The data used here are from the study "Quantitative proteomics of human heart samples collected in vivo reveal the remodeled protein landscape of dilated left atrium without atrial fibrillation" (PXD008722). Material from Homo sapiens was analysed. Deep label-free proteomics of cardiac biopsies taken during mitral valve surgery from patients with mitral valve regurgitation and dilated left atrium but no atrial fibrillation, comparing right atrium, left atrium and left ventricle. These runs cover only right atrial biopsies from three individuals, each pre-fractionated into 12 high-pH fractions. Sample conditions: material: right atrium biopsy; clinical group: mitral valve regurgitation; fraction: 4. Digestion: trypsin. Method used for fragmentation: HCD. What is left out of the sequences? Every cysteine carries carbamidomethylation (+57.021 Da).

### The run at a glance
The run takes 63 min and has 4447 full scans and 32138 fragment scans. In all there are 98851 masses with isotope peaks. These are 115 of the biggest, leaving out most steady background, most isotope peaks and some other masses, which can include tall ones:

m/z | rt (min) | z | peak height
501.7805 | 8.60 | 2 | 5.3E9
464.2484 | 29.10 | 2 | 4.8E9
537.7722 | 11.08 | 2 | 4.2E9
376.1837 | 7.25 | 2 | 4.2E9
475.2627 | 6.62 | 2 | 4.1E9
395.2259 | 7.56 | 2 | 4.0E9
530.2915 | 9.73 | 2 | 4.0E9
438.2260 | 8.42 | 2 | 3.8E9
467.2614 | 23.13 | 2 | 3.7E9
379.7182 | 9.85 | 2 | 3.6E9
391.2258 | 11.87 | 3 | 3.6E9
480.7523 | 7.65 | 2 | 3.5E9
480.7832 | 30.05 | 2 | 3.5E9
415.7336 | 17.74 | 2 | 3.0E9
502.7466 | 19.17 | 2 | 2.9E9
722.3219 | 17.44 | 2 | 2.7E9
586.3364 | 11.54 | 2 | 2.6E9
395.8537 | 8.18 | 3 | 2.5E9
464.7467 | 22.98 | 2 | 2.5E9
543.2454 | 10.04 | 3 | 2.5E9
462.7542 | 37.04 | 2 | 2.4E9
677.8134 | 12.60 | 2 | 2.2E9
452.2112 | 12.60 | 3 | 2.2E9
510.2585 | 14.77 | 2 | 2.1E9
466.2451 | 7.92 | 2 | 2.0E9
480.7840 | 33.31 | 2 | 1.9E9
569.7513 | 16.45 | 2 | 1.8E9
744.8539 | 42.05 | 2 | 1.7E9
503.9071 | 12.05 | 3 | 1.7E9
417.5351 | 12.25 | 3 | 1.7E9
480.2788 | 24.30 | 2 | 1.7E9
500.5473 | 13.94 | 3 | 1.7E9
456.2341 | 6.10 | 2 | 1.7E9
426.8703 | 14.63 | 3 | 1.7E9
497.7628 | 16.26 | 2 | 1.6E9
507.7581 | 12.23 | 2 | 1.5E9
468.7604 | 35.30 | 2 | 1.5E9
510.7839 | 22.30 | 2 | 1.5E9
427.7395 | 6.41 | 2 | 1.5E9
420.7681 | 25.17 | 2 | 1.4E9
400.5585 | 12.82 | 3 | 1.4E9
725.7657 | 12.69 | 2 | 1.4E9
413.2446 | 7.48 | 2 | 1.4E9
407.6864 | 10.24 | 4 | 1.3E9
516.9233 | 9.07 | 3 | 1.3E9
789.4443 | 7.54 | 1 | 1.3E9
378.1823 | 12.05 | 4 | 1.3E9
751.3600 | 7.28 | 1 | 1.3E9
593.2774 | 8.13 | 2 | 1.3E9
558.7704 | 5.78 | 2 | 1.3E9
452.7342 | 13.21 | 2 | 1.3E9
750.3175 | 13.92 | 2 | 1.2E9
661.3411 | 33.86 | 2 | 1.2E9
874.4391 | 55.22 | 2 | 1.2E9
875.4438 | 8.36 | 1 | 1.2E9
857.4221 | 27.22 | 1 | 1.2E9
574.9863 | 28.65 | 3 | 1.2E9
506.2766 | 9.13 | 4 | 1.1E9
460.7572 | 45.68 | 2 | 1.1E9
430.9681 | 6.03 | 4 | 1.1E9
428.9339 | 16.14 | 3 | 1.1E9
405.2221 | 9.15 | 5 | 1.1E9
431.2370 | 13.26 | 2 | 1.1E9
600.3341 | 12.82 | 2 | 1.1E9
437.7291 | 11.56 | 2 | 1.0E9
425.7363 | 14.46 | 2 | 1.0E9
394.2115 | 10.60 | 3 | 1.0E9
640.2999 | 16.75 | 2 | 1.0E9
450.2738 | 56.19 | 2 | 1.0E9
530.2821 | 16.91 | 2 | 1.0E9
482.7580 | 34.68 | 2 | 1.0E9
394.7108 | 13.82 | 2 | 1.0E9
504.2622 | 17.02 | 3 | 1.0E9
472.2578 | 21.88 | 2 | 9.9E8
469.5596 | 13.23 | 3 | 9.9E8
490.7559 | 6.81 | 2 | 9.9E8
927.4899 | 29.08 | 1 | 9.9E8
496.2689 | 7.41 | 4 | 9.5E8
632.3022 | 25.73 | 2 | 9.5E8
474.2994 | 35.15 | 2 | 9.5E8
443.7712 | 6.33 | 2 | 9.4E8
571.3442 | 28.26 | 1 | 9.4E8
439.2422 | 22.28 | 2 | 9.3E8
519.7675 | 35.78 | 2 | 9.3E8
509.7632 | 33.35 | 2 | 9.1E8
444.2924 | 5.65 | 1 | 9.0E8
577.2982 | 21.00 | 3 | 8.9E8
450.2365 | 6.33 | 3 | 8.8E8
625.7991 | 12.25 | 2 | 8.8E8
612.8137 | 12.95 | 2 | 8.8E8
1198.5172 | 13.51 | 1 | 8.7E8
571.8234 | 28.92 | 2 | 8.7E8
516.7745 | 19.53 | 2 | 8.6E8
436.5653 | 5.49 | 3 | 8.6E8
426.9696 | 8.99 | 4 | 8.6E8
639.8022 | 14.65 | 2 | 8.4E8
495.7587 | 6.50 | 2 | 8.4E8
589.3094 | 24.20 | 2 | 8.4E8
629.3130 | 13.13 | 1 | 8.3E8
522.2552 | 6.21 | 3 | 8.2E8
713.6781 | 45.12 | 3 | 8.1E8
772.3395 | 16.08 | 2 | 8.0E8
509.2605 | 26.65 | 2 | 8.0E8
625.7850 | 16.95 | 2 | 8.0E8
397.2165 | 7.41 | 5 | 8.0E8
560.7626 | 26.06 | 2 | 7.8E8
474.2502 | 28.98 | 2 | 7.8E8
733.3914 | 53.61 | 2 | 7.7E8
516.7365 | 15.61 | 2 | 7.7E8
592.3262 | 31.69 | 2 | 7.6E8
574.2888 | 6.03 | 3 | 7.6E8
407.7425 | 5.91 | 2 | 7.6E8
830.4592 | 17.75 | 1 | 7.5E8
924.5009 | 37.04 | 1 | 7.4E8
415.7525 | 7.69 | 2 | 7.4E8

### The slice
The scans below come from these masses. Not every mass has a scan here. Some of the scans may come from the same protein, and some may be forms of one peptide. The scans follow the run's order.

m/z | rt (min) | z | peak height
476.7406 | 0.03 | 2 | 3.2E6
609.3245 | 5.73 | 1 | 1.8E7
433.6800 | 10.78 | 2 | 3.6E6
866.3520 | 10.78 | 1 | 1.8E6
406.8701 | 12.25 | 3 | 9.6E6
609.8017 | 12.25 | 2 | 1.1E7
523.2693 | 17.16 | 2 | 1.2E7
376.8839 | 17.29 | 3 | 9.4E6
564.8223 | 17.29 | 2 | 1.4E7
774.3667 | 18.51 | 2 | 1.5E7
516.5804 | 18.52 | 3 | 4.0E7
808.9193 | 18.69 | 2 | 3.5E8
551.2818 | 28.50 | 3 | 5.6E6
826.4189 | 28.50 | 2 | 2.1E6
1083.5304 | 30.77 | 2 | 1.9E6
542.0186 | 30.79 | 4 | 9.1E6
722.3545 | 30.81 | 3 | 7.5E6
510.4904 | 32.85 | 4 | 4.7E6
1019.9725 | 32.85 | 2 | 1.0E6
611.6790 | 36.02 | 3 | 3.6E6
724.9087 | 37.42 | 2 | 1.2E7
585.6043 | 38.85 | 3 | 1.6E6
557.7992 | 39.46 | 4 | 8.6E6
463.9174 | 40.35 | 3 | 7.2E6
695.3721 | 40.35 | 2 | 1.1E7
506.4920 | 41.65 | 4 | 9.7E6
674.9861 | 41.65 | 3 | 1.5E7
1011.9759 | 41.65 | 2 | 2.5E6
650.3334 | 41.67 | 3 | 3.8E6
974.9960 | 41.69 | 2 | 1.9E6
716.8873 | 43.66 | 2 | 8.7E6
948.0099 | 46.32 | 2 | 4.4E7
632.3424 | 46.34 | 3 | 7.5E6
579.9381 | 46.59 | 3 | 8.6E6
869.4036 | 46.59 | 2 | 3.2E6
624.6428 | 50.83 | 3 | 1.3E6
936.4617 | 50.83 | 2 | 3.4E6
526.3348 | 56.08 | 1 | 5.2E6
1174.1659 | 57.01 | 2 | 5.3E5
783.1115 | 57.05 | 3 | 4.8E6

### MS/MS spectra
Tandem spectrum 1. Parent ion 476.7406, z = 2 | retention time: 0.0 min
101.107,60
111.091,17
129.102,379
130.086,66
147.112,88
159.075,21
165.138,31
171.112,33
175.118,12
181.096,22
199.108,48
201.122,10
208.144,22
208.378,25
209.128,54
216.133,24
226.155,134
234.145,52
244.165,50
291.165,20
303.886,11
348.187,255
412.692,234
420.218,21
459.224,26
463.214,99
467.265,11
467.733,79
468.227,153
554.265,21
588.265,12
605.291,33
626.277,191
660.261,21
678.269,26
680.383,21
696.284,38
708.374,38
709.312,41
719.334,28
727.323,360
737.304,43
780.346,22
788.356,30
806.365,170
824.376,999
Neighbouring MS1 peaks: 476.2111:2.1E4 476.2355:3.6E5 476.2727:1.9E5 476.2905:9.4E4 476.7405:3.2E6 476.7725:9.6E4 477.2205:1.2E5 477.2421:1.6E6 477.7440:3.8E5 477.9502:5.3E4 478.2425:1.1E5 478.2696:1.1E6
Potential peptides:
1. KPTYDGGSK (near certain, 99%)
Annotated peaks: 824.376 [y8] | 129.102 [y1-H2O] | 727.323 [y7] | 348.187 [y4] | 412.692 [y8 2+] | 626.277 [y6] | 806.365 [b8] | 468.227 [parent-NH3 2+] | 226.155 [b2] | 463.214 [y5] | 147.112 [y1] | 467.733 [parent-H2O 2+] | 130.086 [y1-NH3] | 101.107 [a1] | 209.128 [b2-NH3] | 234.145 [y2] | 199.108 [internal-PT] | 709.312 [y7-H2O] | 171.112 [internal-PT-CO] | 605.291 [b5] | 788.356 [b8-H2O] | 719.334 [b7] | 216.133 [y2-H2O] | 181.096 [internal-PT-H2O] | 208.144 [b2-H2O] | 291.165 [y3] | 588.265 [b5-NH3]

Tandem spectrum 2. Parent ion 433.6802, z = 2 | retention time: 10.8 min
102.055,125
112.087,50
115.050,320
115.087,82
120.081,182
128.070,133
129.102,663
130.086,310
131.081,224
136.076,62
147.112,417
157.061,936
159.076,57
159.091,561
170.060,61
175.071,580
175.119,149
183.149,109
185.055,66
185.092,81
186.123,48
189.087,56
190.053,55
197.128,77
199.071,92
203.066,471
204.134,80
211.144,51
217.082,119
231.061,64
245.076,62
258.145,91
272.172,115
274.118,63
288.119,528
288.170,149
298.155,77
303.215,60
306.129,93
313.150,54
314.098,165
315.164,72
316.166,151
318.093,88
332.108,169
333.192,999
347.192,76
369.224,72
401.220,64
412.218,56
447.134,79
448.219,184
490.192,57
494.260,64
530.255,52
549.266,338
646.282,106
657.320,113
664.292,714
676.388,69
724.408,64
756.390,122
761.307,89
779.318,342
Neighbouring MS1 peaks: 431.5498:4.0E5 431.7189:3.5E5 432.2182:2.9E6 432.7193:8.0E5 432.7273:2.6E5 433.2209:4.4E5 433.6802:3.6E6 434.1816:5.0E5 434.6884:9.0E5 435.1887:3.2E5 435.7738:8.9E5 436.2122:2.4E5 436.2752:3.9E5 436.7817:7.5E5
Potential peptides:
1. SDDTDWK (near certain, 99%)
Annotated peaks: 333.192 [y2] | 664.292 [y5] | 129.102 [y1-H2O] | 175.071 [a2] | 159.091 [W immonium] | 203.066 [b2] | 147.112 [y1] | 779.318 [y6] | 549.266 [y4] | 130.086 [y1-NH3] | 448.219 [y3] | 332.108 [internal-DDT] | 314.098 [internal-DDT-H2O] | 316.166 [y2-NH3] | 217.082 [internal-DT] | 646.282 [y5-H2O] | 199.071 [internal-DT-H2O] | 761.307 [y6-H2O] | 318.093 [b3] | 447.134 [internal-DDTD] | 185.055 [b2-H2O] | 231.061 [internal-DD] | 189.087 [internal-DT-CO]

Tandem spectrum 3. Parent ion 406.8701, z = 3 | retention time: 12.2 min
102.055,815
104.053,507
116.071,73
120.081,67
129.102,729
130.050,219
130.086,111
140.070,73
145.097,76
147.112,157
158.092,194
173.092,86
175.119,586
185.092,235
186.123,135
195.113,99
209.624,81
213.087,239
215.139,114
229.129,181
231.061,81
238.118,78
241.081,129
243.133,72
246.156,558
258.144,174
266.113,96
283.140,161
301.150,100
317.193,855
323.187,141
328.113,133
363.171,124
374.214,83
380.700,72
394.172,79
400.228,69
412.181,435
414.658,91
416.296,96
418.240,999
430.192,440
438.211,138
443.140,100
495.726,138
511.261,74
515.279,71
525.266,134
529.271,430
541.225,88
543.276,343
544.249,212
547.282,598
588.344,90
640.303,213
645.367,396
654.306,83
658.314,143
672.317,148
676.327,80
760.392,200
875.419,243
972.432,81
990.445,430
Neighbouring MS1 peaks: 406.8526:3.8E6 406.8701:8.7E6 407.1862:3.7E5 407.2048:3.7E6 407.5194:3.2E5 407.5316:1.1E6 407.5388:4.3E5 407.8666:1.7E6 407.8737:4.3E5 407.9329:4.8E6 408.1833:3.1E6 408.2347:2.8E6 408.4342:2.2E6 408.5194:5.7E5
Potential peptides:
1. DGKELEETAAR (near certain, 99%)
Annotated peaks: 418.240 [y4] | 317.193 [y3] | 102.055 [E immonium] | 547.282 [y5] | 175.119 [y1] | 246.156 [y2] | 430.192 [b4] | 412.181 [b4-H2O] | 529.271 [y5-H2O] | 543.276 [b5] | 158.092 [y1-NH3] | 229.129 [y2-NH3] | 258.144 [internal-KE] | 283.140 [b3-H2O] | 672.317 [b6] | 658.314 [y6-H2O] | 186.123 [internal-GK] | 525.266 [b5-H2O] | 215.139 [internal-EL-CO] | 301.150 [b3] | 173.092 [internal-TA] | 654.306 [b6-H2O] | 209.624 [y4 2+] | 676.327 [y6] | 145.097 [internal-TA-CO] | 243.133 [internal-EL] | 515.279 [a5] | 400.228 [y4-H2O]

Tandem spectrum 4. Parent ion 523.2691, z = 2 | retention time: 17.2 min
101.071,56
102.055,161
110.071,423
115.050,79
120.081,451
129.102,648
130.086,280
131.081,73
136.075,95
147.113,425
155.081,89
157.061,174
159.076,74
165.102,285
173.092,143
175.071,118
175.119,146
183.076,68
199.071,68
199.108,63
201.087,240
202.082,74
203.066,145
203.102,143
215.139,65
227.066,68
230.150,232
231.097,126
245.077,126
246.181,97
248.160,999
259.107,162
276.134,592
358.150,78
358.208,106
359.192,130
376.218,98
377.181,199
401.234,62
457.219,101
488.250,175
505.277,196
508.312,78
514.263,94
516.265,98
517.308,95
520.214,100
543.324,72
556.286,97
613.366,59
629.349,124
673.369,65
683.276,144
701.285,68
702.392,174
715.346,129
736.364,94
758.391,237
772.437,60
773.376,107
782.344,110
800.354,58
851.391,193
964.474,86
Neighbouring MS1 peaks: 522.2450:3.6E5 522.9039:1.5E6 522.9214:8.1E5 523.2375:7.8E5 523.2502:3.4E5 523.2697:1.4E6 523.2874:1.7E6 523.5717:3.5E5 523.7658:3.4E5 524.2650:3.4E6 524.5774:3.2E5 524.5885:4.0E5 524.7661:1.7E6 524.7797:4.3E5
Potential peptides:
1. EDVGHYVVK (near certain, 99%)
Annotated peaks: 129.102 [y1-H2O] | 147.113 [y1] | 110.071 [H immonium] | 130.086 [y1-NH3] | 702.392 [y6] | 102.055 [a1] | 683.276 [b6-H2O] | 245.077 [b2] | 782.344 [b7-H2O] | 457.219 [internal-VGHY] | 520.214 [b5-H2O] | 246.181 [y2] | 136.075 [Y immonium] | 514.263 [parent-H2O 2+] | 508.312 [y4] | 358.150 [internal-GHY] | 227.066 [b2-H2O] | 701.285 [b6] | 401.234 [y7 2+] | 800.354 [b7]

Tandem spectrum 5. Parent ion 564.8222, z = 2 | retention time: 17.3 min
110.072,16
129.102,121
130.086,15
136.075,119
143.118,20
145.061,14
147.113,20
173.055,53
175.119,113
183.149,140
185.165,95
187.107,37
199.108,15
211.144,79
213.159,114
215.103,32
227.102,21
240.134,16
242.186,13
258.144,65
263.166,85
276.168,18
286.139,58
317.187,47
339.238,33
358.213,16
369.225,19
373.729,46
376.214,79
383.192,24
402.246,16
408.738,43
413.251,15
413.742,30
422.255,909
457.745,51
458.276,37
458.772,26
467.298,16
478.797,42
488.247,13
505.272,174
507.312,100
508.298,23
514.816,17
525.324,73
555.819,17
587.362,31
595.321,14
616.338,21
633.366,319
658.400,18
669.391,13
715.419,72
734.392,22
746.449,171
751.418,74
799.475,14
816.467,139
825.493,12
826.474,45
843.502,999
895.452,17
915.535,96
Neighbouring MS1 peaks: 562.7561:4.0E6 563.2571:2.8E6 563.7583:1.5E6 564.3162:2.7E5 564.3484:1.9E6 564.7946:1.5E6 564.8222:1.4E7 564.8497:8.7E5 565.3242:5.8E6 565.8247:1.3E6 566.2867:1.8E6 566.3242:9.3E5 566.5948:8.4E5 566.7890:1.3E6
Potential peptides:
1. DGLPLKQTTR (near certain, 99%)
Annotated peaks: 843.502 [y7] | 422.255 [y7 2+] | 633.366 [y5] | 505.272 [y4] | 746.449 [y6] | 183.149 [internal-LP-CO] | 175.119 [y1] | 507.312 [y9 2+] | 211.144 [internal-LP] | 258.144 [a3] | 286.139 [b3] | 173.055 [b2] | 317.187 [y5 2+] | 373.729 [y6 2+] | 826.474 [y7-NH3] | 478.797 [y8 2+] | 339.238 [internal-PLK] | 413.742 [y7-NH3 2+] | 383.192 [b4] | 616.338 [y5-NH3] | 276.168 [y2] | 555.819 [parent-H2O 2+] | 467.298 [internal-PLKQ] | 413.251 [y7-H2O 2+] | 145.061 [a2] | 242.186 [internal-LK] | 488.247 [y4-NH3] | 669.391 [internal-PLKQTT] | 825.493 [y7-H2O]

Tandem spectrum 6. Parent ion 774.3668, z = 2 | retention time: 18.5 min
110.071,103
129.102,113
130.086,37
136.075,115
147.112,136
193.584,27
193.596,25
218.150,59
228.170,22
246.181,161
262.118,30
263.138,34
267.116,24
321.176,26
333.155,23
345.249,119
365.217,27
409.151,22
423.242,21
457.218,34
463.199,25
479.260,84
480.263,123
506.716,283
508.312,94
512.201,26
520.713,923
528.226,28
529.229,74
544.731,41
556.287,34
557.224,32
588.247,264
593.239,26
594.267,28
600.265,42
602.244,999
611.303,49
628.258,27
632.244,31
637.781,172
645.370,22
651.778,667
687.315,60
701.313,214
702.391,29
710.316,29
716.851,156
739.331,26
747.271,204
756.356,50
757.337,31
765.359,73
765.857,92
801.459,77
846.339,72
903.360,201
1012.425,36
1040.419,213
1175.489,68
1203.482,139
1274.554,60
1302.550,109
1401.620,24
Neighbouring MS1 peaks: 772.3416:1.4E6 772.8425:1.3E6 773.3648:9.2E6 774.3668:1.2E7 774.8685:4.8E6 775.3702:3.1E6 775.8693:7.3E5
Compared with scan 4, the neutral mass is about 502.20 Da heavier. The peaks in common include that scan's y1, y2, y4 and y6. Moved by the same mass: that scan's b2 to 747.271 (b6 here), b6 to 1203.482 (b10 here), b7 to 1302.550 (b11 here).
Potential peptides:
1. DACREDVGHYVVK (near certain, 99%)
Annotated peaks: 602.244 [b10 2+] | 520.713 [b9 2+] | 651.778 [b11 2+] | 701.313 [b12 2+] | 1040.419 [b9] | 747.271 [b6] | 903.360 [b8] | 246.181 [y2] | 716.851 [y12 2+] | 1203.482 [b10] | 147.112 [y1] | 345.249 [y3] | 136.075 [Y immonium] | 129.102 [y1-H2O] | 1302.550 [b11] | 110.071 [H immonium] | 508.312 [y4] | 765.857 [parent-NH3 2+] | 801.459 [y7] | 765.359 [parent-H2O 2+] | 846.339 [b7] | 1175.489 [a10] | 1274.554 [a11] | 130.086 [y1-NH3] | 1012.425 [a9] | 457.218 [internal-VGHY] | 263.138 [internal-YV] | 632.244 [b5] | 702.391 [y6] | 593.239 [b10-H2O 2+] | 512.201 [b9-NH3 2+] | 1401.620 [b12] | 645.370 [y5] | 228.170 [y2-H2O]

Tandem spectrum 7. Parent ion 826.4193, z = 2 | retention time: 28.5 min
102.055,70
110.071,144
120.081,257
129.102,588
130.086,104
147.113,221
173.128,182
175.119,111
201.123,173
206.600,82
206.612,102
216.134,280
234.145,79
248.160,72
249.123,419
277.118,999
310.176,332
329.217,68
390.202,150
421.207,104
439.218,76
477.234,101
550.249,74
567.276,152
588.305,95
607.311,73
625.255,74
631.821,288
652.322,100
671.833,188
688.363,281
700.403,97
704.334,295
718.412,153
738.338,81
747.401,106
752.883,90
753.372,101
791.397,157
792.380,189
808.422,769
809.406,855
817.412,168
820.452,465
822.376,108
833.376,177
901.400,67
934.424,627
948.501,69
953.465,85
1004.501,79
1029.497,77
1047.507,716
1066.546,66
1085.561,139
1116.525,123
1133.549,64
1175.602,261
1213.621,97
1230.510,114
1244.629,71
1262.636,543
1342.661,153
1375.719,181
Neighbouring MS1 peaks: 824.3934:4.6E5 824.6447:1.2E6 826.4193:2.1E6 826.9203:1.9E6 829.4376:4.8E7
Potential peptides:
1. FEISKLTEHQEYK (near certain, 99%)
Annotated peaks: 277.118 [b2] | 1047.507 [y8] | 934.424 [y7] | 129.102 [y1-H2O] | 1262.636 [y10] | 249.123 [a2] | 310.176 [y2] | 704.334 [y5] | 631.821 [y10 2+] | 688.363 [y11 2+] | 216.134 [internal-SK] | 1175.602 [y9] | 120.081 [F immonium] | 147.113 [y1] | 671.833 [b11 2+] | 173.128 [internal-IS-CO] | 1375.719 [y11] | 833.376 [y6] | 201.123 [internal-IS] | 817.412 [parent-H2O 2+] | 718.412 [b6] | 1342.661 [b11] | 567.276 [y4] | 390.202 [b3] | 110.071 [H immonium] | 1085.561 [b9] | 130.086 [y1-NH3] | 421.207 [y3-H2O] | 477.234 [b4] | 753.372 [b12 2+] | 1213.621 [b10] | 700.403 [b6-H2O] | 588.305 [y9 2+] | 752.883 [y12 2+] | 1029.497 [y8-H2O] | 439.218 [y3] | 550.249 [y4-NH3] | 607.311 [b10 2+] | 1244.629 [y10-H2O] | 102.055 [E immonium] | 948.501 [b8] | 329.217 [internal-ISK]

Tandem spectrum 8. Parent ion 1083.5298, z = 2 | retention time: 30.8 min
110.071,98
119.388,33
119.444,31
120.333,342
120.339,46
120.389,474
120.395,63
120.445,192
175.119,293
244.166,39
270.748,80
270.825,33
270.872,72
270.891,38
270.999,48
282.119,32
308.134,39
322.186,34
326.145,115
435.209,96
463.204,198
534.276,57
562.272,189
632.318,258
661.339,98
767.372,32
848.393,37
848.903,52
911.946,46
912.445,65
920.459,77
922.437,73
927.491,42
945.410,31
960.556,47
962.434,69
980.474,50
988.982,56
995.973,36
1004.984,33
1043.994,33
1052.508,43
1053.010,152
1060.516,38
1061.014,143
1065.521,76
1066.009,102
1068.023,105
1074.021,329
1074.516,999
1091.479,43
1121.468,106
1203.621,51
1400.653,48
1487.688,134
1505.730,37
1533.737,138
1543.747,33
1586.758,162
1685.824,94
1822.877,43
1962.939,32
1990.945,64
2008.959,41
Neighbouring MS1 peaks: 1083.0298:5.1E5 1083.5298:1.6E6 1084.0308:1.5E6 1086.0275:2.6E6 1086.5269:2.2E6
Potential peptides:
1. STHHVVSGLRENSEYFFR picked at isotope +1 (near certain, 99%)
Annotated peaks: 1074.516 [parent-NH3 2+] | 1074.021 [parent-H2O 2+] | 175.119 [y1] | 632.318 [y4] | 463.204 [b4] | 562.272 [b5] | 1586.758 [y13-NH3] | 1533.737 [b14] | 1487.688 [y12-NH3] | 326.145 [b3] | 110.071 [H immonium] | 661.339 [b6] | 435.209 [a4] | 1685.824 [y14-NH3] | 920.459 [y15 2+] | 922.437 [b16 2+] | 962.434 [y7] | 912.445 [y15-NH3 2+ isotope] | 1990.945 [b17] | 534.276 [a5] | 988.982 [y16 2+] | 848.903 [b15 2+] | 1203.621 [b11] | 980.474 [y16-NH3 2+] | 1400.653 [y11-NH3] | 911.946 [y15-NH3 2+] | 1091.479 [y8] | 1822.877 [y15-NH3] | 308.134 [b3-H2O] | 848.393 [y6] | 995.973 [b17 2+] | 322.186 [y2] | 767.372 [b14 2+] | 1962.939 [a17] | 945.410 [y7-NH3]

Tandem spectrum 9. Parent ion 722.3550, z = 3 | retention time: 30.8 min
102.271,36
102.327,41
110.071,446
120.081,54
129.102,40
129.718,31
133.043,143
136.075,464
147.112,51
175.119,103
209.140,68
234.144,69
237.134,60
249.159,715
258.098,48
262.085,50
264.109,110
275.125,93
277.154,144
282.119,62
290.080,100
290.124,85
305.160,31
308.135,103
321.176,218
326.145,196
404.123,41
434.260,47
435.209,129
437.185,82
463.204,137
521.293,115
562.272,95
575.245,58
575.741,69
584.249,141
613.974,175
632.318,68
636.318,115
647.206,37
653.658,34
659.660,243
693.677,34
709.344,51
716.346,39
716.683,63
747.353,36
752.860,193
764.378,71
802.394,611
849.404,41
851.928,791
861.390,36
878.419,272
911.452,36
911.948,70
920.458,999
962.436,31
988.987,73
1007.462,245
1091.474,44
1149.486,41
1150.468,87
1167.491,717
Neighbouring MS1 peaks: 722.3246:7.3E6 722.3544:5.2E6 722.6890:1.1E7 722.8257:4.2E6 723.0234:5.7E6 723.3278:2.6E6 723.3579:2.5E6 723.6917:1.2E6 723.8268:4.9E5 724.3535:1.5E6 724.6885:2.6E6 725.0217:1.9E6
Potential peptides:
1. STHHVVSGLRENSEYFFR (near certain, 99%)
Annotated peaks: 920.458 [y15 2+] | 851.928 [y14 2+] | 802.394 [y13 2+] | 136.075 [Y immonium] | 110.071 [H immonium] | 659.660 [y16 3+] | 326.145 [b3] | 752.860 [y12 2+] | 613.974 [y15 3+] | 463.204 [b4] | 435.209 [a4] | 308.135 [b3-H2O] | 175.119 [y1] | 562.272 [b5] | 275.125 [internal-HH] | 988.987 [y16 2+] | 911.948 [y15-NH3 2+] | 209.140 [internal-HV-CO] | 632.318 [y4] | 716.683 [parent-NH3 3+] | 237.134 [internal-HV] | 120.081 [F immonium] | 709.344 [y11 2+] | 1091.474 [y8] | 716.346 [parent-H2O 3+] | 911.452 [y15-H2O 2+] | 962.436 [y7] | 305.160 [y2-NH3]
Probably co-isolated: YICENQDSISSK [z=2] - 147.112 [y1] | 234.144 [y2] | 277.154 [b2] | 321.176 [y3] | 434.260 [y4] | 437.185 [b3] | 521.293 [y5] | 636.318 [y6] | 764.378 [y7] | 878.419 [y8] | 1007.462 [y9] | 1167.491 [y10]

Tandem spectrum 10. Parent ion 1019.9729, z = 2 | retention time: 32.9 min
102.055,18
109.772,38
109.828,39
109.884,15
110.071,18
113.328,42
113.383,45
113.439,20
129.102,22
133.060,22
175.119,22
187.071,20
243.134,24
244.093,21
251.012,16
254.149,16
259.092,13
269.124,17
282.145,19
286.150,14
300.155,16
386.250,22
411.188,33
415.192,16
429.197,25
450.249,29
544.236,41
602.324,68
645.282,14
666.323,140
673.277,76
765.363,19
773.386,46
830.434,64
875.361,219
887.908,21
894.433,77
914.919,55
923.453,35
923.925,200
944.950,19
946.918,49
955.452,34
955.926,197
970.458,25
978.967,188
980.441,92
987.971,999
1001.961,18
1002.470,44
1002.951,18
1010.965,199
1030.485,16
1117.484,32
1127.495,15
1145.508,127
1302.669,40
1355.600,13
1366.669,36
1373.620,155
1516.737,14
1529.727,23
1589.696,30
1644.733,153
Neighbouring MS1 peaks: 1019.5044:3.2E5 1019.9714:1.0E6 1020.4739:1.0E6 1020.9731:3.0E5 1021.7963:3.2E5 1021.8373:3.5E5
Potential peptides:
1. EREEEPLFDIDSEM[Oxidation]RK (near certain, 99%)
Annotated peaks: 987.971 [parent-CH4SO 2+] | 1010.965 [parent-H2O 2+] | 1373.620 [b11] | 666.323 [y5] | 1145.508 [b9] | 894.433 [y7] | 673.277 [b5] | 602.324 [y5-CH4SO] | 830.434 [y7-CH4SO] | 946.918 [b15 2+] | 544.236 [b4] | 1302.669 [y11-CH4SO] | 1366.669 [y11] | 923.453 [y15-CH4SO 2+] | 955.452 [y15 2+] | 1589.696 [b13] | 450.249 [y3] | 386.250 [y3-CH4SO] | 129.102 [y1-H2O] | 102.055 [a1] | 269.124 [b2-NH3] | 1030.485 [b8] | 415.192 [b3] | 1127.495 [b9-H2O] | 645.282 [a5] | 286.150 [b2] | 1355.600 [b11-H2O]

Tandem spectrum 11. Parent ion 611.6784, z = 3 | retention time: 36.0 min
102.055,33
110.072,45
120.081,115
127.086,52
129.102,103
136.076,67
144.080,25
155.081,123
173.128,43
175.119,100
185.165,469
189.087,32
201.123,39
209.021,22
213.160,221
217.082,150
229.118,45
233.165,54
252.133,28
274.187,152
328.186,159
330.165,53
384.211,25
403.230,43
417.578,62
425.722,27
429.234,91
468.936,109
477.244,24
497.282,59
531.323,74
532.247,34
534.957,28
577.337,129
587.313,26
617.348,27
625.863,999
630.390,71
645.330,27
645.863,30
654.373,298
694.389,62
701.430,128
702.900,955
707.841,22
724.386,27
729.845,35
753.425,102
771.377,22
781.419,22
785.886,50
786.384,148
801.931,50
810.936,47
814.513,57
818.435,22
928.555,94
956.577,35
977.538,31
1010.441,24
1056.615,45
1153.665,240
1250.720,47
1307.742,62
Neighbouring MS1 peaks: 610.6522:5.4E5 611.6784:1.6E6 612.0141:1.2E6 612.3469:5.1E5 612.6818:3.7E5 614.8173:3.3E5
Potential peptides:
1. VLDTPGPPQNLAVKEVR (near certain, 99%)
Annotated peaks: 625.863 [y11 2+] | 702.900 [y13 2+] | 185.165 [a2] | 654.373 [y12 2+] | 1153.665 [y10] | 213.160 [b2] | 328.186 [b3] | 274.187 [y2] | 217.082 [internal-DT] | 577.337 [y10 2+] | 701.430 [y6] | 155.081 [internal-PG] | 753.425 [y14 2+] | 175.119 [y1] | 928.555 [y8] | 429.234 [b4] | 531.323 [y4] | 630.390 [y5] | 694.389 [y13-NH3 2+] | 1307.742 [y12] | 814.513 [y7] | 330.165 [internal-LDT] | 127.086 [internal-PG-CO] | 801.931 [y15-H2O 2+] | 810.936 [y15 2+] | 1250.720 [y11] | 229.118 [internal-LD] | 1056.615 [y9] | 403.230 [y3] | 201.123 [internal-LD-CO] | 102.055 [E immonium] | 189.087 [internal-DT-CO] | 645.863 [y12-NH3 2+] | 252.133 [internal-PGP] | 617.348 [y11-NH3 2+] | 477.244 [internal-PGPPQ]

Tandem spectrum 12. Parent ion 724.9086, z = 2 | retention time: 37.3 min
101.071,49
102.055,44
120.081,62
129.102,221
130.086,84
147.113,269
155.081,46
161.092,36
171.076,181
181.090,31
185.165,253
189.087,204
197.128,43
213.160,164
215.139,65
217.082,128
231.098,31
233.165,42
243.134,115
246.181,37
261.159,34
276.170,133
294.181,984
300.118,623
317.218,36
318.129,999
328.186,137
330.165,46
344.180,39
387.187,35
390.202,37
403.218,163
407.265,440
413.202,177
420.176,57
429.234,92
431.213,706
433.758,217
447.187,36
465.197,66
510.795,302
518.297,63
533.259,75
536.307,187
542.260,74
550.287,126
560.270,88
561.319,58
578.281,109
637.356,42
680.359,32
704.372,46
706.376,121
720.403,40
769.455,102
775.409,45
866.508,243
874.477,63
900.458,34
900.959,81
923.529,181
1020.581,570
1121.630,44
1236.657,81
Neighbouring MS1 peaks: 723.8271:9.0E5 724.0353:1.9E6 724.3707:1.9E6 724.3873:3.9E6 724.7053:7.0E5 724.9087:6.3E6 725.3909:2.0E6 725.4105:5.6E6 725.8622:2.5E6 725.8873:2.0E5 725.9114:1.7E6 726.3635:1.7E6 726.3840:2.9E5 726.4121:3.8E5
Against scan 11, the neutral mass is about 384.21 Da lighter. Recurring here: scan 11's b2, b3 and b4. Shifted by that mass: scan 11's y4 to 147.113 (y1 here), y5 to 246.181 (y2 here), y6 to 317.218 (y3 here), y10 to 769.455 (y7 here), y11 to 866.508 (y8 here).
Potential peptides:
1. VLDTPGPPQNLAVK (near certain, 99%)
Annotated peaks: 1020.581 [y10] | 510.795 [y10 2+] | 147.113 [y1] | 185.165 [a2] | 866.508 [y8] | 129.102 [y1-H2O] | 433.758 [y8 2+] | 923.529 [y9] | 213.160 [b2] | 328.186 [b3] | 769.455 [y7] | 429.234 [b4] | 130.086 [y1-NH3] | 1236.657 [y12] | 561.319 [y11 2+] | 101.071 [Q immonium] | 330.165 [internal-LDT] | 1121.630 [y11] | 246.181 [y2] | 317.218 [y3] | 680.359 [b7]

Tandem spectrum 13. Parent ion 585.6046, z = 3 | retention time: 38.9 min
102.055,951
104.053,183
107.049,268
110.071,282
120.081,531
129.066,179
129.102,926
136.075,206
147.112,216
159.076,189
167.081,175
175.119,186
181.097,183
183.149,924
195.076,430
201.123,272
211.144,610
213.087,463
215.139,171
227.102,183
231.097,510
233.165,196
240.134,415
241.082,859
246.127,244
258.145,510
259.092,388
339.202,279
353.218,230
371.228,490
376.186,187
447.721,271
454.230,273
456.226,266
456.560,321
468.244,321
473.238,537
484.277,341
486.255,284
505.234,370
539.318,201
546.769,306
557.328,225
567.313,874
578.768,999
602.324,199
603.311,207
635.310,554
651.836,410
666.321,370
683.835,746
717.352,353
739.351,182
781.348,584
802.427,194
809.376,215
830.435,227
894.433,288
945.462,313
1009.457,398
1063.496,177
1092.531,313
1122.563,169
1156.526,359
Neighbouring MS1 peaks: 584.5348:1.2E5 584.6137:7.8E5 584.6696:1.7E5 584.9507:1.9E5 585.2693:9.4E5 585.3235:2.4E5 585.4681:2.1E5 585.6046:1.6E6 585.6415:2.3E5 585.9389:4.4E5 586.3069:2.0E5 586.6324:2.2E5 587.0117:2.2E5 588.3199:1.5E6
Potential peptides:
1. EEEPLFDIDSEM[Oxidation]RK picked at isotope +1 (near certain, 99%)
Annotated peaks: 578.768 [y9 2+] | 102.055 [a1] | 129.102 [y1-H2O] | 241.082 [b2-H2O] | 683.835 [y11 2+] | 781.348 [y6] | 635.310 [y10 2+] | 473.238 [y8-CH4SO 2+] | 120.081 [F immonium] | 231.097 [a2] | 651.836 [y11-CH4SO 2+] | 1009.457 [y8] | 259.092 [b2] | 666.321 [y5] | 505.234 [y8 2+] | 1156.526 [y9] | 717.352 [y6-CH4SO] | 456.560 [y11 3+ isotope] | 1092.531 [y9-CH4SO] | 945.462 [y8-CH4SO] | 546.769 [y9-CH4SO 2+] | 894.433 [y7] | 447.721 [y7 2+] | 456.226 [y11 3+] | 830.435 [y7-CH4SO] | 147.112 [y1] | 603.311 [y10-CH4SO 2+] | 602.324 [y5-CH4SO] | 376.186 [internal-LFD] | 104.053 [M immonium] | 739.351 [y12-H2O 2+]

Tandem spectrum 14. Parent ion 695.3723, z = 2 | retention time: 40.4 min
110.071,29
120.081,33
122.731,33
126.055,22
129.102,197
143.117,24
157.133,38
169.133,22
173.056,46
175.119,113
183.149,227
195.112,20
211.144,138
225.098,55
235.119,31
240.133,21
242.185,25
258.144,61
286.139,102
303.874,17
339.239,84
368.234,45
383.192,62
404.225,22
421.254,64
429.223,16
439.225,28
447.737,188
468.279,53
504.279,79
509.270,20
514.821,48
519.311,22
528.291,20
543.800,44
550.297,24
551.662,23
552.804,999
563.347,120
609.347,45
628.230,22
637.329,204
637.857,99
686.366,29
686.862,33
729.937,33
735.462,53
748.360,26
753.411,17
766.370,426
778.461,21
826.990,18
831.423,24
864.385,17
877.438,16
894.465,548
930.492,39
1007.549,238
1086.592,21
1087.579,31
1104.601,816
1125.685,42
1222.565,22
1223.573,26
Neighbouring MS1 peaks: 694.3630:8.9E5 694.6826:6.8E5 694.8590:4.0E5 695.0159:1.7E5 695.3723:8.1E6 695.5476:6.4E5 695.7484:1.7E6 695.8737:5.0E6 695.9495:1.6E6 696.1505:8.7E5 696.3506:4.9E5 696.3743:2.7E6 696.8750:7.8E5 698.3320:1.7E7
Potential peptides:
1. DGLPLKESEFVR (near certain, 99%)
Annotated peaks: 552.804 [y9 2+] | 1104.601 [y9] | 894.465 [y7] | 766.370 [y6] | 1007.549 [y8] | 183.149 [internal-LP-CO] | 637.329 [y5] | 447.737 [y7 2+] | 211.144 [internal-LP] | 175.119 [y1] | 286.139 [b3] | 637.857 [y11 2+] | 339.239 [internal-PLK] | 504.279 [y8 2+] | 421.254 [y3] | 383.192 [b4] | 258.144 [a3] | 468.279 [internal-PLKE] | 173.056 [b2] | 609.347 [y10 2+] | 543.800 [y9-H2O 2+] | 120.081 [F immonium] | 686.862 [parent-NH3 2+] | 1087.579 [y9-NH3] | 686.366 [parent-H2O 2+] | 439.225 [y7-NH3 2+] | 748.360 [y6-H2O] | 242.185 [internal-LK] | 550.297 [y4] | 404.225 [y3-NH3] | 1086.592 [y9-H2O] | 753.411 [b7] | 877.438 [y7-NH3]

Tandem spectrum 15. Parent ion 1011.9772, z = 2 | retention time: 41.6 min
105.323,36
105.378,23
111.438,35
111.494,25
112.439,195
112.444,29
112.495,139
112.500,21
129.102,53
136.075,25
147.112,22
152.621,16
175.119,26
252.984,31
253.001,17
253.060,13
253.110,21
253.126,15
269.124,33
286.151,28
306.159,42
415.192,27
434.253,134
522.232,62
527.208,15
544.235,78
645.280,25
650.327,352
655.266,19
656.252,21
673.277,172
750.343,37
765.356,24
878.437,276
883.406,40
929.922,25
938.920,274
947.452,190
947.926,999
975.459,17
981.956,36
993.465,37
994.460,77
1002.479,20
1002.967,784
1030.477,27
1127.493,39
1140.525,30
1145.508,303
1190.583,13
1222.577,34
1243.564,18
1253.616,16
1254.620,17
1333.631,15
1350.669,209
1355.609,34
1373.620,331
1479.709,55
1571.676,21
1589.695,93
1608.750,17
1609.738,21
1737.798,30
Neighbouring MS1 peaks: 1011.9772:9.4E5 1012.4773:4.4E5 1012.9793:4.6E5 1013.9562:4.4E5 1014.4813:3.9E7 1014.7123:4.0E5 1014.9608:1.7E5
Relative to scan 10, this peptide measures about 15.99 Da lighter. The peaks in common include scan 10's b2, b3, b4, b5, b8, b9, b11 and b13. Shifted by that mass, divided by the ion's charge: scan 10's b15 2+ to 938.920, y3 to 434.253, y5 to 650.327, y7 to 878.437, y11 to 1350.669.
Potential peptides:
1. EREEEPLFDIDSEMRK (near certain, 99%)
Annotated peaks: 1002.967 [parent-H2O 2+] | 650.327 [y5] | 1373.620 [b11] | 1145.508 [b9] | 878.437 [y7] | 938.920 [b15 2+] | 1350.669 [y11] | 947.452 [y15 2+] | 673.277 [b5] | 434.253 [y3] | 1589.695 [b13] | 544.235 [b4] | 1479.709 [y12] | 129.102 [y1-H2O] | 883.406 [b7] | 1127.493 [b9-H2O] | 993.465 [y8] | 1355.609 [b11-H2O] | 269.124 [b2-NH3] | 1737.798 [y14] | 1140.525 [y9] | 286.151 [b2] | 415.192 [b3] | 1030.477 [b8] | 645.280 [a5] | 929.922 [b15-H2O 2+] | 765.356 [y6] | 147.112 [y1] | 1571.676 [b13-H2O] | 656.252 [b5-NH3] | 655.266 [b5-H2O] | 1254.620 [y10 isotope] | 1608.750 [y13] | 975.459 [y8-H2O] | 1253.616 [y10] | 1333.631 [y11-NH3] | 527.208 [b4-NH3]

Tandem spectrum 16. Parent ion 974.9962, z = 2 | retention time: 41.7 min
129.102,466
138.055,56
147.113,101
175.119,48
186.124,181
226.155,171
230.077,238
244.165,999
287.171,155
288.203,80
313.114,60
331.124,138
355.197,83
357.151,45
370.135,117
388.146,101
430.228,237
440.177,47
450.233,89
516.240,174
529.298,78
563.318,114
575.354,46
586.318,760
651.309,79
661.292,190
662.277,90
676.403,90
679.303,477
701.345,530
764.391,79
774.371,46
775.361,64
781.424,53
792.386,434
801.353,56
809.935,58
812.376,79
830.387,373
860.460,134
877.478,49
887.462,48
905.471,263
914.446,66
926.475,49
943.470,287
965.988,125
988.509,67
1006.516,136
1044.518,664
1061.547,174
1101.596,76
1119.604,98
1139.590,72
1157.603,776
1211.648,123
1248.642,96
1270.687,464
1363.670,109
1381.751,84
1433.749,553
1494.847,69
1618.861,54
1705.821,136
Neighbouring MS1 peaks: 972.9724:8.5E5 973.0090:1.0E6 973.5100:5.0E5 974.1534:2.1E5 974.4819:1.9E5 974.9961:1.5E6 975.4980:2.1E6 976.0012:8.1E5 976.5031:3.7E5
Potential peptides:
1. NDTGKYILTIEN[Deamidated]GVGEPK (near certain, 99%)
Annotated peaks: 244.165 [y2] | 1157.603 [y11] | 586.318 [y6] | 1044.518 [y10] | 1433.749 [y13] | 701.345 [y7] | 679.303 [b6] | 129.102 [y1-H2O] | 1270.687 [y12] | 792.386 [b7] | 830.387 [y8] | 943.470 [y9] | 905.471 [b8] | 230.077 [b2] | 430.228 [y4] | 661.292 [b6-H2O] | 186.124 [internal-GK] | 516.240 [b5] | 226.155 [y2-H2O] | 287.171 [internal-TGK] | 331.124 [b3] | 1705.821 [b16] | 1006.516 [b9] | 860.460 [y16 2+] | 965.988 [parent-H2O 2+] | 370.135 [b4-H2O] | 1363.670 [b12] | 147.113 [y1] | 388.146 [b4] | 1119.604 [b10] | 1248.642 [b11] | 662.277 [b6-NH3] | 450.233 [internal-TGKY] | 355.197 [y3-H2O] | 812.376 [y8-H2O] | 764.391 [a7] | 651.309 [a6] | 529.298 [y5] | 1101.596 [b10-H2O] | 1139.590 [y11-H2O] | 988.509 [b9-H2O] | 775.361 [b7-NH3] | 313.114 [b3-H2O] | 809.935 [y15 2+] | 1618.861 [y15] | 781.424 [y14 2+] | 877.478 [a8] | 887.462 [b8-H2O] | 774.371 [b7-H2O]

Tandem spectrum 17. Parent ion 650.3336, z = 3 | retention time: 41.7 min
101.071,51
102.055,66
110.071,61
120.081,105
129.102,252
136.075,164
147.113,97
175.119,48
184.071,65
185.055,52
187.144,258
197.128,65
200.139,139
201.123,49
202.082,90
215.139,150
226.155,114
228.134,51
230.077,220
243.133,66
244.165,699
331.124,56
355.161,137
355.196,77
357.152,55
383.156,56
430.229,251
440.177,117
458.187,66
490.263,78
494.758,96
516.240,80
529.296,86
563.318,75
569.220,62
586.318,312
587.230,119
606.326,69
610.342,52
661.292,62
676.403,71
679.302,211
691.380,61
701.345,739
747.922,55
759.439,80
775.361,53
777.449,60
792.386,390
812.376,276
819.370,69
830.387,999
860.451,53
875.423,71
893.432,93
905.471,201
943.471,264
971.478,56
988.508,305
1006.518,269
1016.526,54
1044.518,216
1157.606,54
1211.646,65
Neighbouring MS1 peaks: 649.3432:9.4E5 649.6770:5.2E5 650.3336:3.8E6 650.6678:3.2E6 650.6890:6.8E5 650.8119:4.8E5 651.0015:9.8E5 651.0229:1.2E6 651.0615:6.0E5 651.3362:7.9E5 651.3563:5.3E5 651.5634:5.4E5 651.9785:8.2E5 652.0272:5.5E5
The same neutral mass as scan 16, at another charge and at about the same time. Recurring here: scan 16's y4, y5, y6, y7, y8, y9, y10 and y11.
Potential peptides:
1. NDTGKYILTIEN[Deamidated]GVGEPK (near certain, 99%)
Annotated peaks: 830.387 [y8] | 701.345 [y7] | 244.165 [y2] | 792.386 [b7] | 586.318 [y6] | 988.508 [b9-H2O] | 812.376 [y8-H2O] | 1006.518 [b9] | 943.471 [y9] | 187.144 [internal-LT-CO] | 129.102 [y1-H2O] | 430.229 [y4] | 230.077 [b2] | 1044.518 [y10] | 679.302 [b6] | 905.471 [b8] | 136.075 [Y immonium] | 215.139 [internal-LT] | 226.155 [y2-H2O] | 147.113 [y1] | 494.758 [b9-H2O 2+] | 893.432 [b17-NH3 2+] | 202.082 [a2] | 529.296 [y5] | 516.240 [b5] | 355.196 [y3-H2O] | 243.133 [internal-IE] | 102.055 [E immonium] | 197.128 [internal-LT-H2O] | 661.292 [b6-H2O] | 331.124 [b3] | 1157.606 [y11] | 775.361 [b7-NH3]

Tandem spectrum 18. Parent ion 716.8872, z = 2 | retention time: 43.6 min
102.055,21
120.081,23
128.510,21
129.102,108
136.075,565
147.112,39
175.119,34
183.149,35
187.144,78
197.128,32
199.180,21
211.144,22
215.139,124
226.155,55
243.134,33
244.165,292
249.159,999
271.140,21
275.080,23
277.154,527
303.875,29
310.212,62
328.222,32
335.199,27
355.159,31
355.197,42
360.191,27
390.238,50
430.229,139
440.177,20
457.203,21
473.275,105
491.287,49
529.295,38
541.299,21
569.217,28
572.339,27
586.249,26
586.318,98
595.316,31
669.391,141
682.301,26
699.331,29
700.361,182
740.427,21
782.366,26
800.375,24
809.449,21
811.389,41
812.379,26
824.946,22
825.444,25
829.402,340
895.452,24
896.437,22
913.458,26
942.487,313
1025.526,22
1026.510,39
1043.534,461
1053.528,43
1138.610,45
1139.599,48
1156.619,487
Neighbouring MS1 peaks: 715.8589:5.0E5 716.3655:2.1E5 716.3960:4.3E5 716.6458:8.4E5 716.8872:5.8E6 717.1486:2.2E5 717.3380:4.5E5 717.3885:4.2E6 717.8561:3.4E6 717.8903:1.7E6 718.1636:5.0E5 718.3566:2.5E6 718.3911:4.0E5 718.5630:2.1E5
Against scan 16, the neutral mass is about 516.22 Da lighter. Recurring here: that scan's y1, y2, y4, y5 and y6.
Potential peptides:
1. YILTIENGVGEPK (near certain, 99%)
Annotated peaks: 249.159 [a2] | 136.075 [Y immonium] | 277.154 [b2] | 1156.619 [y11] | 1043.534 [y10] | 829.402 [y8] | 942.487 [y9] | 244.165 [y2] | 700.361 [y7] | 430.229 [y4] | 215.139 [internal-LT] | 129.102 [y1-H2O] | 473.275 [b4-H2O] | 586.318 [y6] | 187.144 [internal-LT-CO] | 310.212 [internal-ILT-H2O] | 226.155 [y2-H2O] | 390.238 [b3] | 491.287 [b4] | 1139.599 [y11-NH3] | 1138.610 [y11-H2O] | 355.197 [y3-H2O] | 811.389 [y8-H2O] | 147.112 [y1] | 1026.510 [y10-NH3] | 529.295 [y5] | 243.134 [internal-IE] | 197.128 [internal-LT-H2O] | 328.222 [internal-ILT] | 812.379 [y8-NH3] | 1025.526 [y10-H2O] | 102.055 [E immonium] | 271.140 [internal-NGV]

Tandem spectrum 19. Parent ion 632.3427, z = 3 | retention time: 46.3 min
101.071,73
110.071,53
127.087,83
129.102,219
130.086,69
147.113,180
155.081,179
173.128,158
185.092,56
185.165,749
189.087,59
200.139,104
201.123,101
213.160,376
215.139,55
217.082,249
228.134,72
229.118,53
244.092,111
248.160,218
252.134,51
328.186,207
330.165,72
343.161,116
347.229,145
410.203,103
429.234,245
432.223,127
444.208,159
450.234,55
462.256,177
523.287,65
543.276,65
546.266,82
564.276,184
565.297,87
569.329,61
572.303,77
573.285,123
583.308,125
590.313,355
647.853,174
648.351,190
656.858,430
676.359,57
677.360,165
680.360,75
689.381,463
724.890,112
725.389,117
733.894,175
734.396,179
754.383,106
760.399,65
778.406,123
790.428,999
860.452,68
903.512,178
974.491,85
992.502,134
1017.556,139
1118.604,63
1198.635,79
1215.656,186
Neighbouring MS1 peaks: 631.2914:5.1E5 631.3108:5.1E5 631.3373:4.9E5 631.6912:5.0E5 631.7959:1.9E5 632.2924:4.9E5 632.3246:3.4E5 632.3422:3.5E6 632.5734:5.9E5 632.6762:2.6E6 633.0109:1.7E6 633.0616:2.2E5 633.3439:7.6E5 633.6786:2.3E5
Potential peptides:
1. VLDTPGPPTNITVQDVTK (near certain, 99%)
Annotated peaks: 790.428 [y7] | 185.165 [a2] | 689.381 [y6] | 656.858 [y12 2+] | 213.160 [b2] | 590.313 [y5] | 217.082 [internal-DT] | 429.234 [b4] | 129.102 [y1-H2O] | 248.160 [y2] | 328.186 [b3] | 648.351 [y12-H2O 2+ isotope] | 1215.656 [y11] | 564.276 [internal-PGPPTN] | 147.113 [y1] | 155.081 [internal-PG] | 734.396 [y14 2+ isotope] | 903.512 [y8] | 462.256 [y4] | 733.894 [y14 2+] | 647.853 [y12-H2O 2+] | 444.208 [internal-TVQD] | 173.128 [internal-TV-CO] | 347.229 [y3] | 1017.556 [y9] | 992.502 [b10] | 583.308 [b6] | 573.285 [y5-NH3] | 725.389 [y14-H2O 2+ isotope] | 343.161 [internal-VQD] | 724.890 [y14-H2O 2+] | 244.092 [internal-QD] | 200.139 [internal-NI-CO] | 410.203 [internal-PPTN] | 201.123 [internal-TV] | 565.297 [b6-H2O] | 974.491 [b10-H2O] | 127.087 [internal-PG-CO] | 1198.635 [y11-NH3] | 572.303 [y5-H2O] | 680.360 [b7] | 101.071 [Q immonium] | 228.134 [internal-NI] | 330.165 [internal-LDT] | 130.086 [y1-NH3] | 860.452 [b9-H2O] | 523.287 [internal-PPTNI] | 1118.604 [y10] | 189.087 [internal-DT-CO] | 676.359 [y13-H2O 2+] | 215.139 [internal-IT] | 450.234 [internal-PGPPT] | 229.118 [internal-LD] | 252.134 [internal-PGP]

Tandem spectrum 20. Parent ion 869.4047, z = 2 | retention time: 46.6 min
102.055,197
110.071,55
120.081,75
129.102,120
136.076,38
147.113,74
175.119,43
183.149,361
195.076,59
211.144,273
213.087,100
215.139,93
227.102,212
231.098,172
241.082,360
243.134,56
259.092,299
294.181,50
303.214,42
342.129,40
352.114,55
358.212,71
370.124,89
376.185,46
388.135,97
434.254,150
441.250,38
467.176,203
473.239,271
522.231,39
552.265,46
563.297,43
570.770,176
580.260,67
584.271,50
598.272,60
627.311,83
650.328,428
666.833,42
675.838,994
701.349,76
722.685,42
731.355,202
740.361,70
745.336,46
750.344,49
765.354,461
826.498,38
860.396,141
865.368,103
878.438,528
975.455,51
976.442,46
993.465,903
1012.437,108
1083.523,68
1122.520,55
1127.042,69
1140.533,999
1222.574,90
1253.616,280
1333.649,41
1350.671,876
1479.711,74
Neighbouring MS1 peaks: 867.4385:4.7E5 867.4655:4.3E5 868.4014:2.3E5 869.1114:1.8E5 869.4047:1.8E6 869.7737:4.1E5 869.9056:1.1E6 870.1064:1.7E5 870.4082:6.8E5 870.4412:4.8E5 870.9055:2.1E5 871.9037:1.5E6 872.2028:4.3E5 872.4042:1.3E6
Compared with scan 15, the neutral mass is about 285.14 Da lighter. Shared peaks include scan 15's y5, y6, y7, y8, y9, y10, y11 and y12. Shifted by that mass: that scan's b4 to 259.092 (b2 here), b5 to 388.135 (b3 here), b7 to 598.272 (b5 here), b8 to 745.336 (b6 here).
Potential peptides:
1. EEEPLFDIDSEMRK (near certain, 99%)
Annotated peaks: 1140.533 [y9] | 675.838 [y11 2+] | 993.465 [y8] | 1350.671 [y11] | 878.438 [y7] | 765.354 [y6] | 650.328 [y5] | 183.149 [internal-PL-CO] | 241.082 [b2-H2O] | 259.092 [b2] | 1253.616 [y10] | 211.144 [internal-PL] | 473.239 [internal-PLFD] | 227.102 [internal-EP] | 467.176 [b4-H2O] | 731.355 [y12-H2O 2+] | 102.055 [a1] | 570.770 [y9 2+] | 231.098 [a2] | 434.254 [y3] | 860.396 [parent-H2O 2+] | 129.102 [y1-H2O] | 388.135 [b3] | 370.124 [b3-H2O] | 627.311 [y10 2+] | 701.349 [internal-PLFDID] | 120.081 [F immonium] | 1479.711 [y12] | 147.113 [y1] | 358.212 [internal-PLF] | 740.361 [y12 2+] | 580.260 [b5-H2O] | 598.272 [b5] | 1122.520 [y9-H2O] | 975.455 [y8-H2O] | 745.336 [b6] | 376.185 [internal-LFD] | 976.442 [y8-NH3] | 563.297 [y4] | 666.833 [y11-H2O 2+] | 303.214 [y2] | 1333.649 [y11-NH3]

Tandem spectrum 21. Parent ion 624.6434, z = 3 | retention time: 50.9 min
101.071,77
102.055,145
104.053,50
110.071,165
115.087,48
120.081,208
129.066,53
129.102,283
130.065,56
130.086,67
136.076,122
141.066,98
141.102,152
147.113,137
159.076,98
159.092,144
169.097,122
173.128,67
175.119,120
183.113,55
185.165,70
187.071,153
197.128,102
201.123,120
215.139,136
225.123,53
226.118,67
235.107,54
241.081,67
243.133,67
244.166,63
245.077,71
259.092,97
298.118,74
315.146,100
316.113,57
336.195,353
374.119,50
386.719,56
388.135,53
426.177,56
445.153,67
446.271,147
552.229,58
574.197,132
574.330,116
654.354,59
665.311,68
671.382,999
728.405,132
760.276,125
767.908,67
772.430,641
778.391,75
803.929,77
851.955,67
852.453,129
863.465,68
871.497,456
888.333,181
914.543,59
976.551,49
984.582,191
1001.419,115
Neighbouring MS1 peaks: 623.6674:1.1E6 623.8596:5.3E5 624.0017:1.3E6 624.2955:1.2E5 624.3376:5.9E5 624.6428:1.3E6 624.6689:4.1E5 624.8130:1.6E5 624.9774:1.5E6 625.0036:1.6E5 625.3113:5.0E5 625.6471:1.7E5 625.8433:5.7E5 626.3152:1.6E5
Potential peptides:
1. ADEEEWQIVTPQTGLR (near certain, 99%)
Annotated peaks: 671.382 [y6] | 772.430 [y7] | 871.497 [y8] | 336.195 [y6 2+] | 984.582 [y9] | 888.333 [b7] | 187.071 [b2] | 446.271 [y4] | 102.055 [E immonium] | 159.092 [W immonium] | 574.197 [b5] | 760.276 [b6] | 175.119 [y1] | 201.123 [internal-VT] | 574.330 [y5] | 1001.419 [b8] | 315.146 [internal-WQ] | 159.076 [a2] | 259.092 [internal-EE] | 101.071 [Q immonium] | 245.077 [internal-DE] | 226.118 [internal-PQ] | 241.081 [internal-EE-H2O] | 445.153 [b4] | 173.128 [internal-VT-CO] | 654.354 [y6-NH3] | 316.113 [b3] | 386.719 [y7 2+] | 183.113 [internal-VT-H2O] | 388.135 [internal-EEE] | 374.119 [internal-DEE]

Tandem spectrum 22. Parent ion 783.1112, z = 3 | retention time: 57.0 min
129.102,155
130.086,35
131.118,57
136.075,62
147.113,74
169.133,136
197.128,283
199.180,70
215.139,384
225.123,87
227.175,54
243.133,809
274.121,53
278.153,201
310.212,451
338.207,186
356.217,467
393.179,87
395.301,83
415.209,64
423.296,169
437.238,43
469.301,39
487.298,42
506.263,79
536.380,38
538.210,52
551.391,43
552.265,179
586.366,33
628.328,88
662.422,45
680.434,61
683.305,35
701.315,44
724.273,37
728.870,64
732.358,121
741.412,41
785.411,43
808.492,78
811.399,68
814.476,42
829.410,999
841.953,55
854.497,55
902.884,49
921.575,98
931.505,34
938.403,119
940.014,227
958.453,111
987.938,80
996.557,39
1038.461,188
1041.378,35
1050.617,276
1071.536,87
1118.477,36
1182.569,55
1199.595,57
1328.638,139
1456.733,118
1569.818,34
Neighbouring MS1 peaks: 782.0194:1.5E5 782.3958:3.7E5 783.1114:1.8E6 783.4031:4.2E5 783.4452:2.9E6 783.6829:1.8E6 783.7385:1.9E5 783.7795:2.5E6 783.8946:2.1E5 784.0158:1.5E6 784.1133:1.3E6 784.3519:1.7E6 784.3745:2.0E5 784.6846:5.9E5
Potential peptides:
1. ELLLPVLIKEQLEPPEIDMK (near certain, 99%)
Annotated peaks: 829.410 [y7] | 243.133 [b2] | 356.217 [b3] | 310.212 [internal-LPV] | 215.139 [a2] | 197.128 [internal-PV] | 940.014 [y16 2+] | 278.153 [y2] | 338.207 [b3-H2O] | 552.265 [internal-PPEID] | 423.296 [internal-LLPV] | 129.102 [y1-H2O] | 1328.638 [y11] | 169.133 [internal-PV-CO] | 732.358 [y6] | 1456.733 [y12] | 958.453 [y8] | 225.123 [b2-H2O] | 393.179 [y3] | 1071.536 [y9] | 506.263 [y4] | 808.492 [b14 2+] | 147.113 [y1] | 199.180 [internal-LL-CO] | 811.399 [y7-H2O] | 415.209 [y7 2+] | 728.870 [y12 2+] | 680.434 [internal-PVLIKE] | 1199.595 [y10] | 1182.569 [y10-NH3] | 841.953 [y14 2+] | 227.175 [internal-LL] | 437.238 [internal-LEPP] | 551.391 [internal-PVLIK] | 785.411 [y13 2+] | 469.301 [b4] | 996.557 [y17 2+] | 130.086 [y1-NH3] | 683.305 [internal-PPEIDM] | 931.505 [y16-NH3 2+] | 1569.818 [y13]

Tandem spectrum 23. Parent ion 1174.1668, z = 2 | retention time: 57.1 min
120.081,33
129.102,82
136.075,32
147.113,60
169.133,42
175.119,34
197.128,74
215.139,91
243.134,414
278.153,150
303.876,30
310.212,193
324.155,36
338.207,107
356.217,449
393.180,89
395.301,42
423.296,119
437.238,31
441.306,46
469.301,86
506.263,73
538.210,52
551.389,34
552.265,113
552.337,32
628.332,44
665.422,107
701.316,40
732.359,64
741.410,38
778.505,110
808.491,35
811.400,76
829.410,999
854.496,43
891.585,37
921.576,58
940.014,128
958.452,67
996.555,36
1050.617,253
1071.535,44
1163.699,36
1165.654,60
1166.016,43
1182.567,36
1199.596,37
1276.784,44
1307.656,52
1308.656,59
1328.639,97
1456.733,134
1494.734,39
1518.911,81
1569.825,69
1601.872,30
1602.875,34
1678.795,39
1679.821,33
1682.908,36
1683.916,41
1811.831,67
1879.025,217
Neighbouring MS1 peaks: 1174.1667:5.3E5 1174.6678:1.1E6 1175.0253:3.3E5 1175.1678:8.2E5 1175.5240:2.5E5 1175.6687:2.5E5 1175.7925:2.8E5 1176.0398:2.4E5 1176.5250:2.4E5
The same neutral mass as scan 22, at another charge and at about the same time. Shared peaks include that scan's y8, y9, y10, y11, y12, y13, y16 2+ and y17 2+.
Potential peptides:
1. ELLLPVLIKEQLEPPEIDMK (near certain, 98%)
Annotated peaks: 829.410 [y7] | 356.217 [b3] | 243.134 [b2] | 1879.025 [y16] | 310.212 [internal-LPV] | 278.153 [y2] | 1456.733 [y12] | 940.014 [y16 2+] | 423.296 [internal-LLPV] | 552.265 [internal-PPEID] | 778.505 [b7] | 338.207 [b3-H2O] | 665.422 [b6] | 1328.639 [y11] | 215.139 [a2] | 393.180 [y3] | 469.301 [b4] | 129.102 [y1-H2O] | 1518.911 [b13] | 811.400 [y7-H2O] | 197.128 [internal-PV] | 506.263 [y4] | 1569.825 [y13] | 958.452 [y8] | 732.359 [y6] | 1165.654 [parent-NH3 2+] | 147.113 [y1] | 441.306 [a4] | 1071.535 [y9] | 1276.784 [b11] | 169.133 [internal-PV-CO] | 1683.916 [y14 isotope] | 891.585 [b8] | 1199.596 [y10] | 996.555 [y17 2+] | 1682.908 [y14] | 324.155 [internal-EPP] | 1182.567 [y10-NH3] | 808.491 [b14 2+] | 551.389 [internal-PVLIK] | 437.238 [internal-LEPP]

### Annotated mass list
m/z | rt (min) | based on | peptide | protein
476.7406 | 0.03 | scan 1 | KPTYDGGSK | TTN
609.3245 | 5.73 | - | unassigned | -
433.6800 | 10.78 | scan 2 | SDDTDWK | TTN
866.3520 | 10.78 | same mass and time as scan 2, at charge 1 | SDDTDWK | TTN
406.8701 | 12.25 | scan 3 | DGKELEETAAR | TTN
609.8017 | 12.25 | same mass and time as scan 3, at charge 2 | DGKELEETAAR | TTN
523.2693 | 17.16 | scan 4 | EDVGHYVVK | TTN
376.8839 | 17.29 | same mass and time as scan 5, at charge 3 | DGLPLKQTTR | TTN
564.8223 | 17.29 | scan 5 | DGLPLKQTTR | TTN
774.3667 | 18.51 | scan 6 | DACREDVGHYVVK | TTN
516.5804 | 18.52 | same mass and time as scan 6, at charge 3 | DACREDVGHYVVK | TTN
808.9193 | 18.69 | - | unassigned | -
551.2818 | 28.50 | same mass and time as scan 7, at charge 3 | FEISKLTEHQEYK | TTN
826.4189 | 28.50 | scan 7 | FEISKLTEHQEYK | TTN
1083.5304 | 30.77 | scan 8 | STHHVVSGLRENSEYFFR picked at isotope +1 | TTN
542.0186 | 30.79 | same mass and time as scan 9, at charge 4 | STHHVVSGLRENSEYFFR | TTN
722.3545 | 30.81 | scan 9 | STHHVVSGLRENSEYFFR | TTN
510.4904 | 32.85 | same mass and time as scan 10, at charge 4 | EREEEPLFDIDSEM[Oxidation]RK | TTN
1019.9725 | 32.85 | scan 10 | EREEEPLFDIDSEM[Oxidation]RK | TTN
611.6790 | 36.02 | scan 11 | VLDTPGPPQNLAVKEVR | TTN
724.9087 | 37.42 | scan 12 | VLDTPGPPQNLAVK | TTN
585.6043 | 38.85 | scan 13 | EEEPLFDIDSEM[Oxidation]RK picked at isotope +1 | TTN
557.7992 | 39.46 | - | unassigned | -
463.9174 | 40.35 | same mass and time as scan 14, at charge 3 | DGLPLKESEFVR | TTN
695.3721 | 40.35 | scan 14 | DGLPLKESEFVR | TTN
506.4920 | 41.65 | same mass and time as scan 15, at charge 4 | EREEEPLFDIDSEMRK | TTN
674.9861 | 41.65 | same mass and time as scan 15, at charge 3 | EREEEPLFDIDSEMRK | TTN
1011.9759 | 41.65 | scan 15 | EREEEPLFDIDSEMRK | TTN
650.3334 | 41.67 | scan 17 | NDTGKYILTIEN[Deamidated]GVGEPK | TTN
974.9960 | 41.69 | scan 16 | NDTGKYILTIEN[Deamidated]GVGEPK | TTN
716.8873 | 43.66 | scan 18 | YILTIENGVGEPK | TTN
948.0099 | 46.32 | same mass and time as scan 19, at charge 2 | VLDTPGPPTNITVQDVTK | TTN
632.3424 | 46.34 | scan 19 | VLDTPGPPTNITVQDVTK | TTN
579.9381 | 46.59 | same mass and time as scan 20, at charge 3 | EEEPLFDIDSEMRK | TTN
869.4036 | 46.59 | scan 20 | EEEPLFDIDSEMRK | TTN
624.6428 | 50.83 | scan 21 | ADEEEWQIVTPQTGLR | TTN
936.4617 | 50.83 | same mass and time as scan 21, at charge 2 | ADEEEWQIVTPQTGLR | TTN
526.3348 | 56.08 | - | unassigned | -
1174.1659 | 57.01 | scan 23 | ELLLPVLIKEQLEPPEIDMK | TTN
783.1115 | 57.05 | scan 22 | ELLLPVLIKEQLEPPEIDMK | TTN

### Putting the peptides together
- Scans 1, 2, 3, 4, 5, 6, 7, 8, 9, 10, 11, 12, 13, 14, 15, 16, 17, 18, 19, 20, 21, 22 and 23: 18 peptides of Titin (TTN, Q8WZ42). These scans cover residues 23136-23148, 23388-23396, 24193-24202, 24888-24903, 24907-24919, 25039-25055, 25671-25681, 27052-27058, 27106-27121, 27201-27218, 27356-27373, 27387-27406, 28264-28281 and 28527-28538 of its 34350 residues.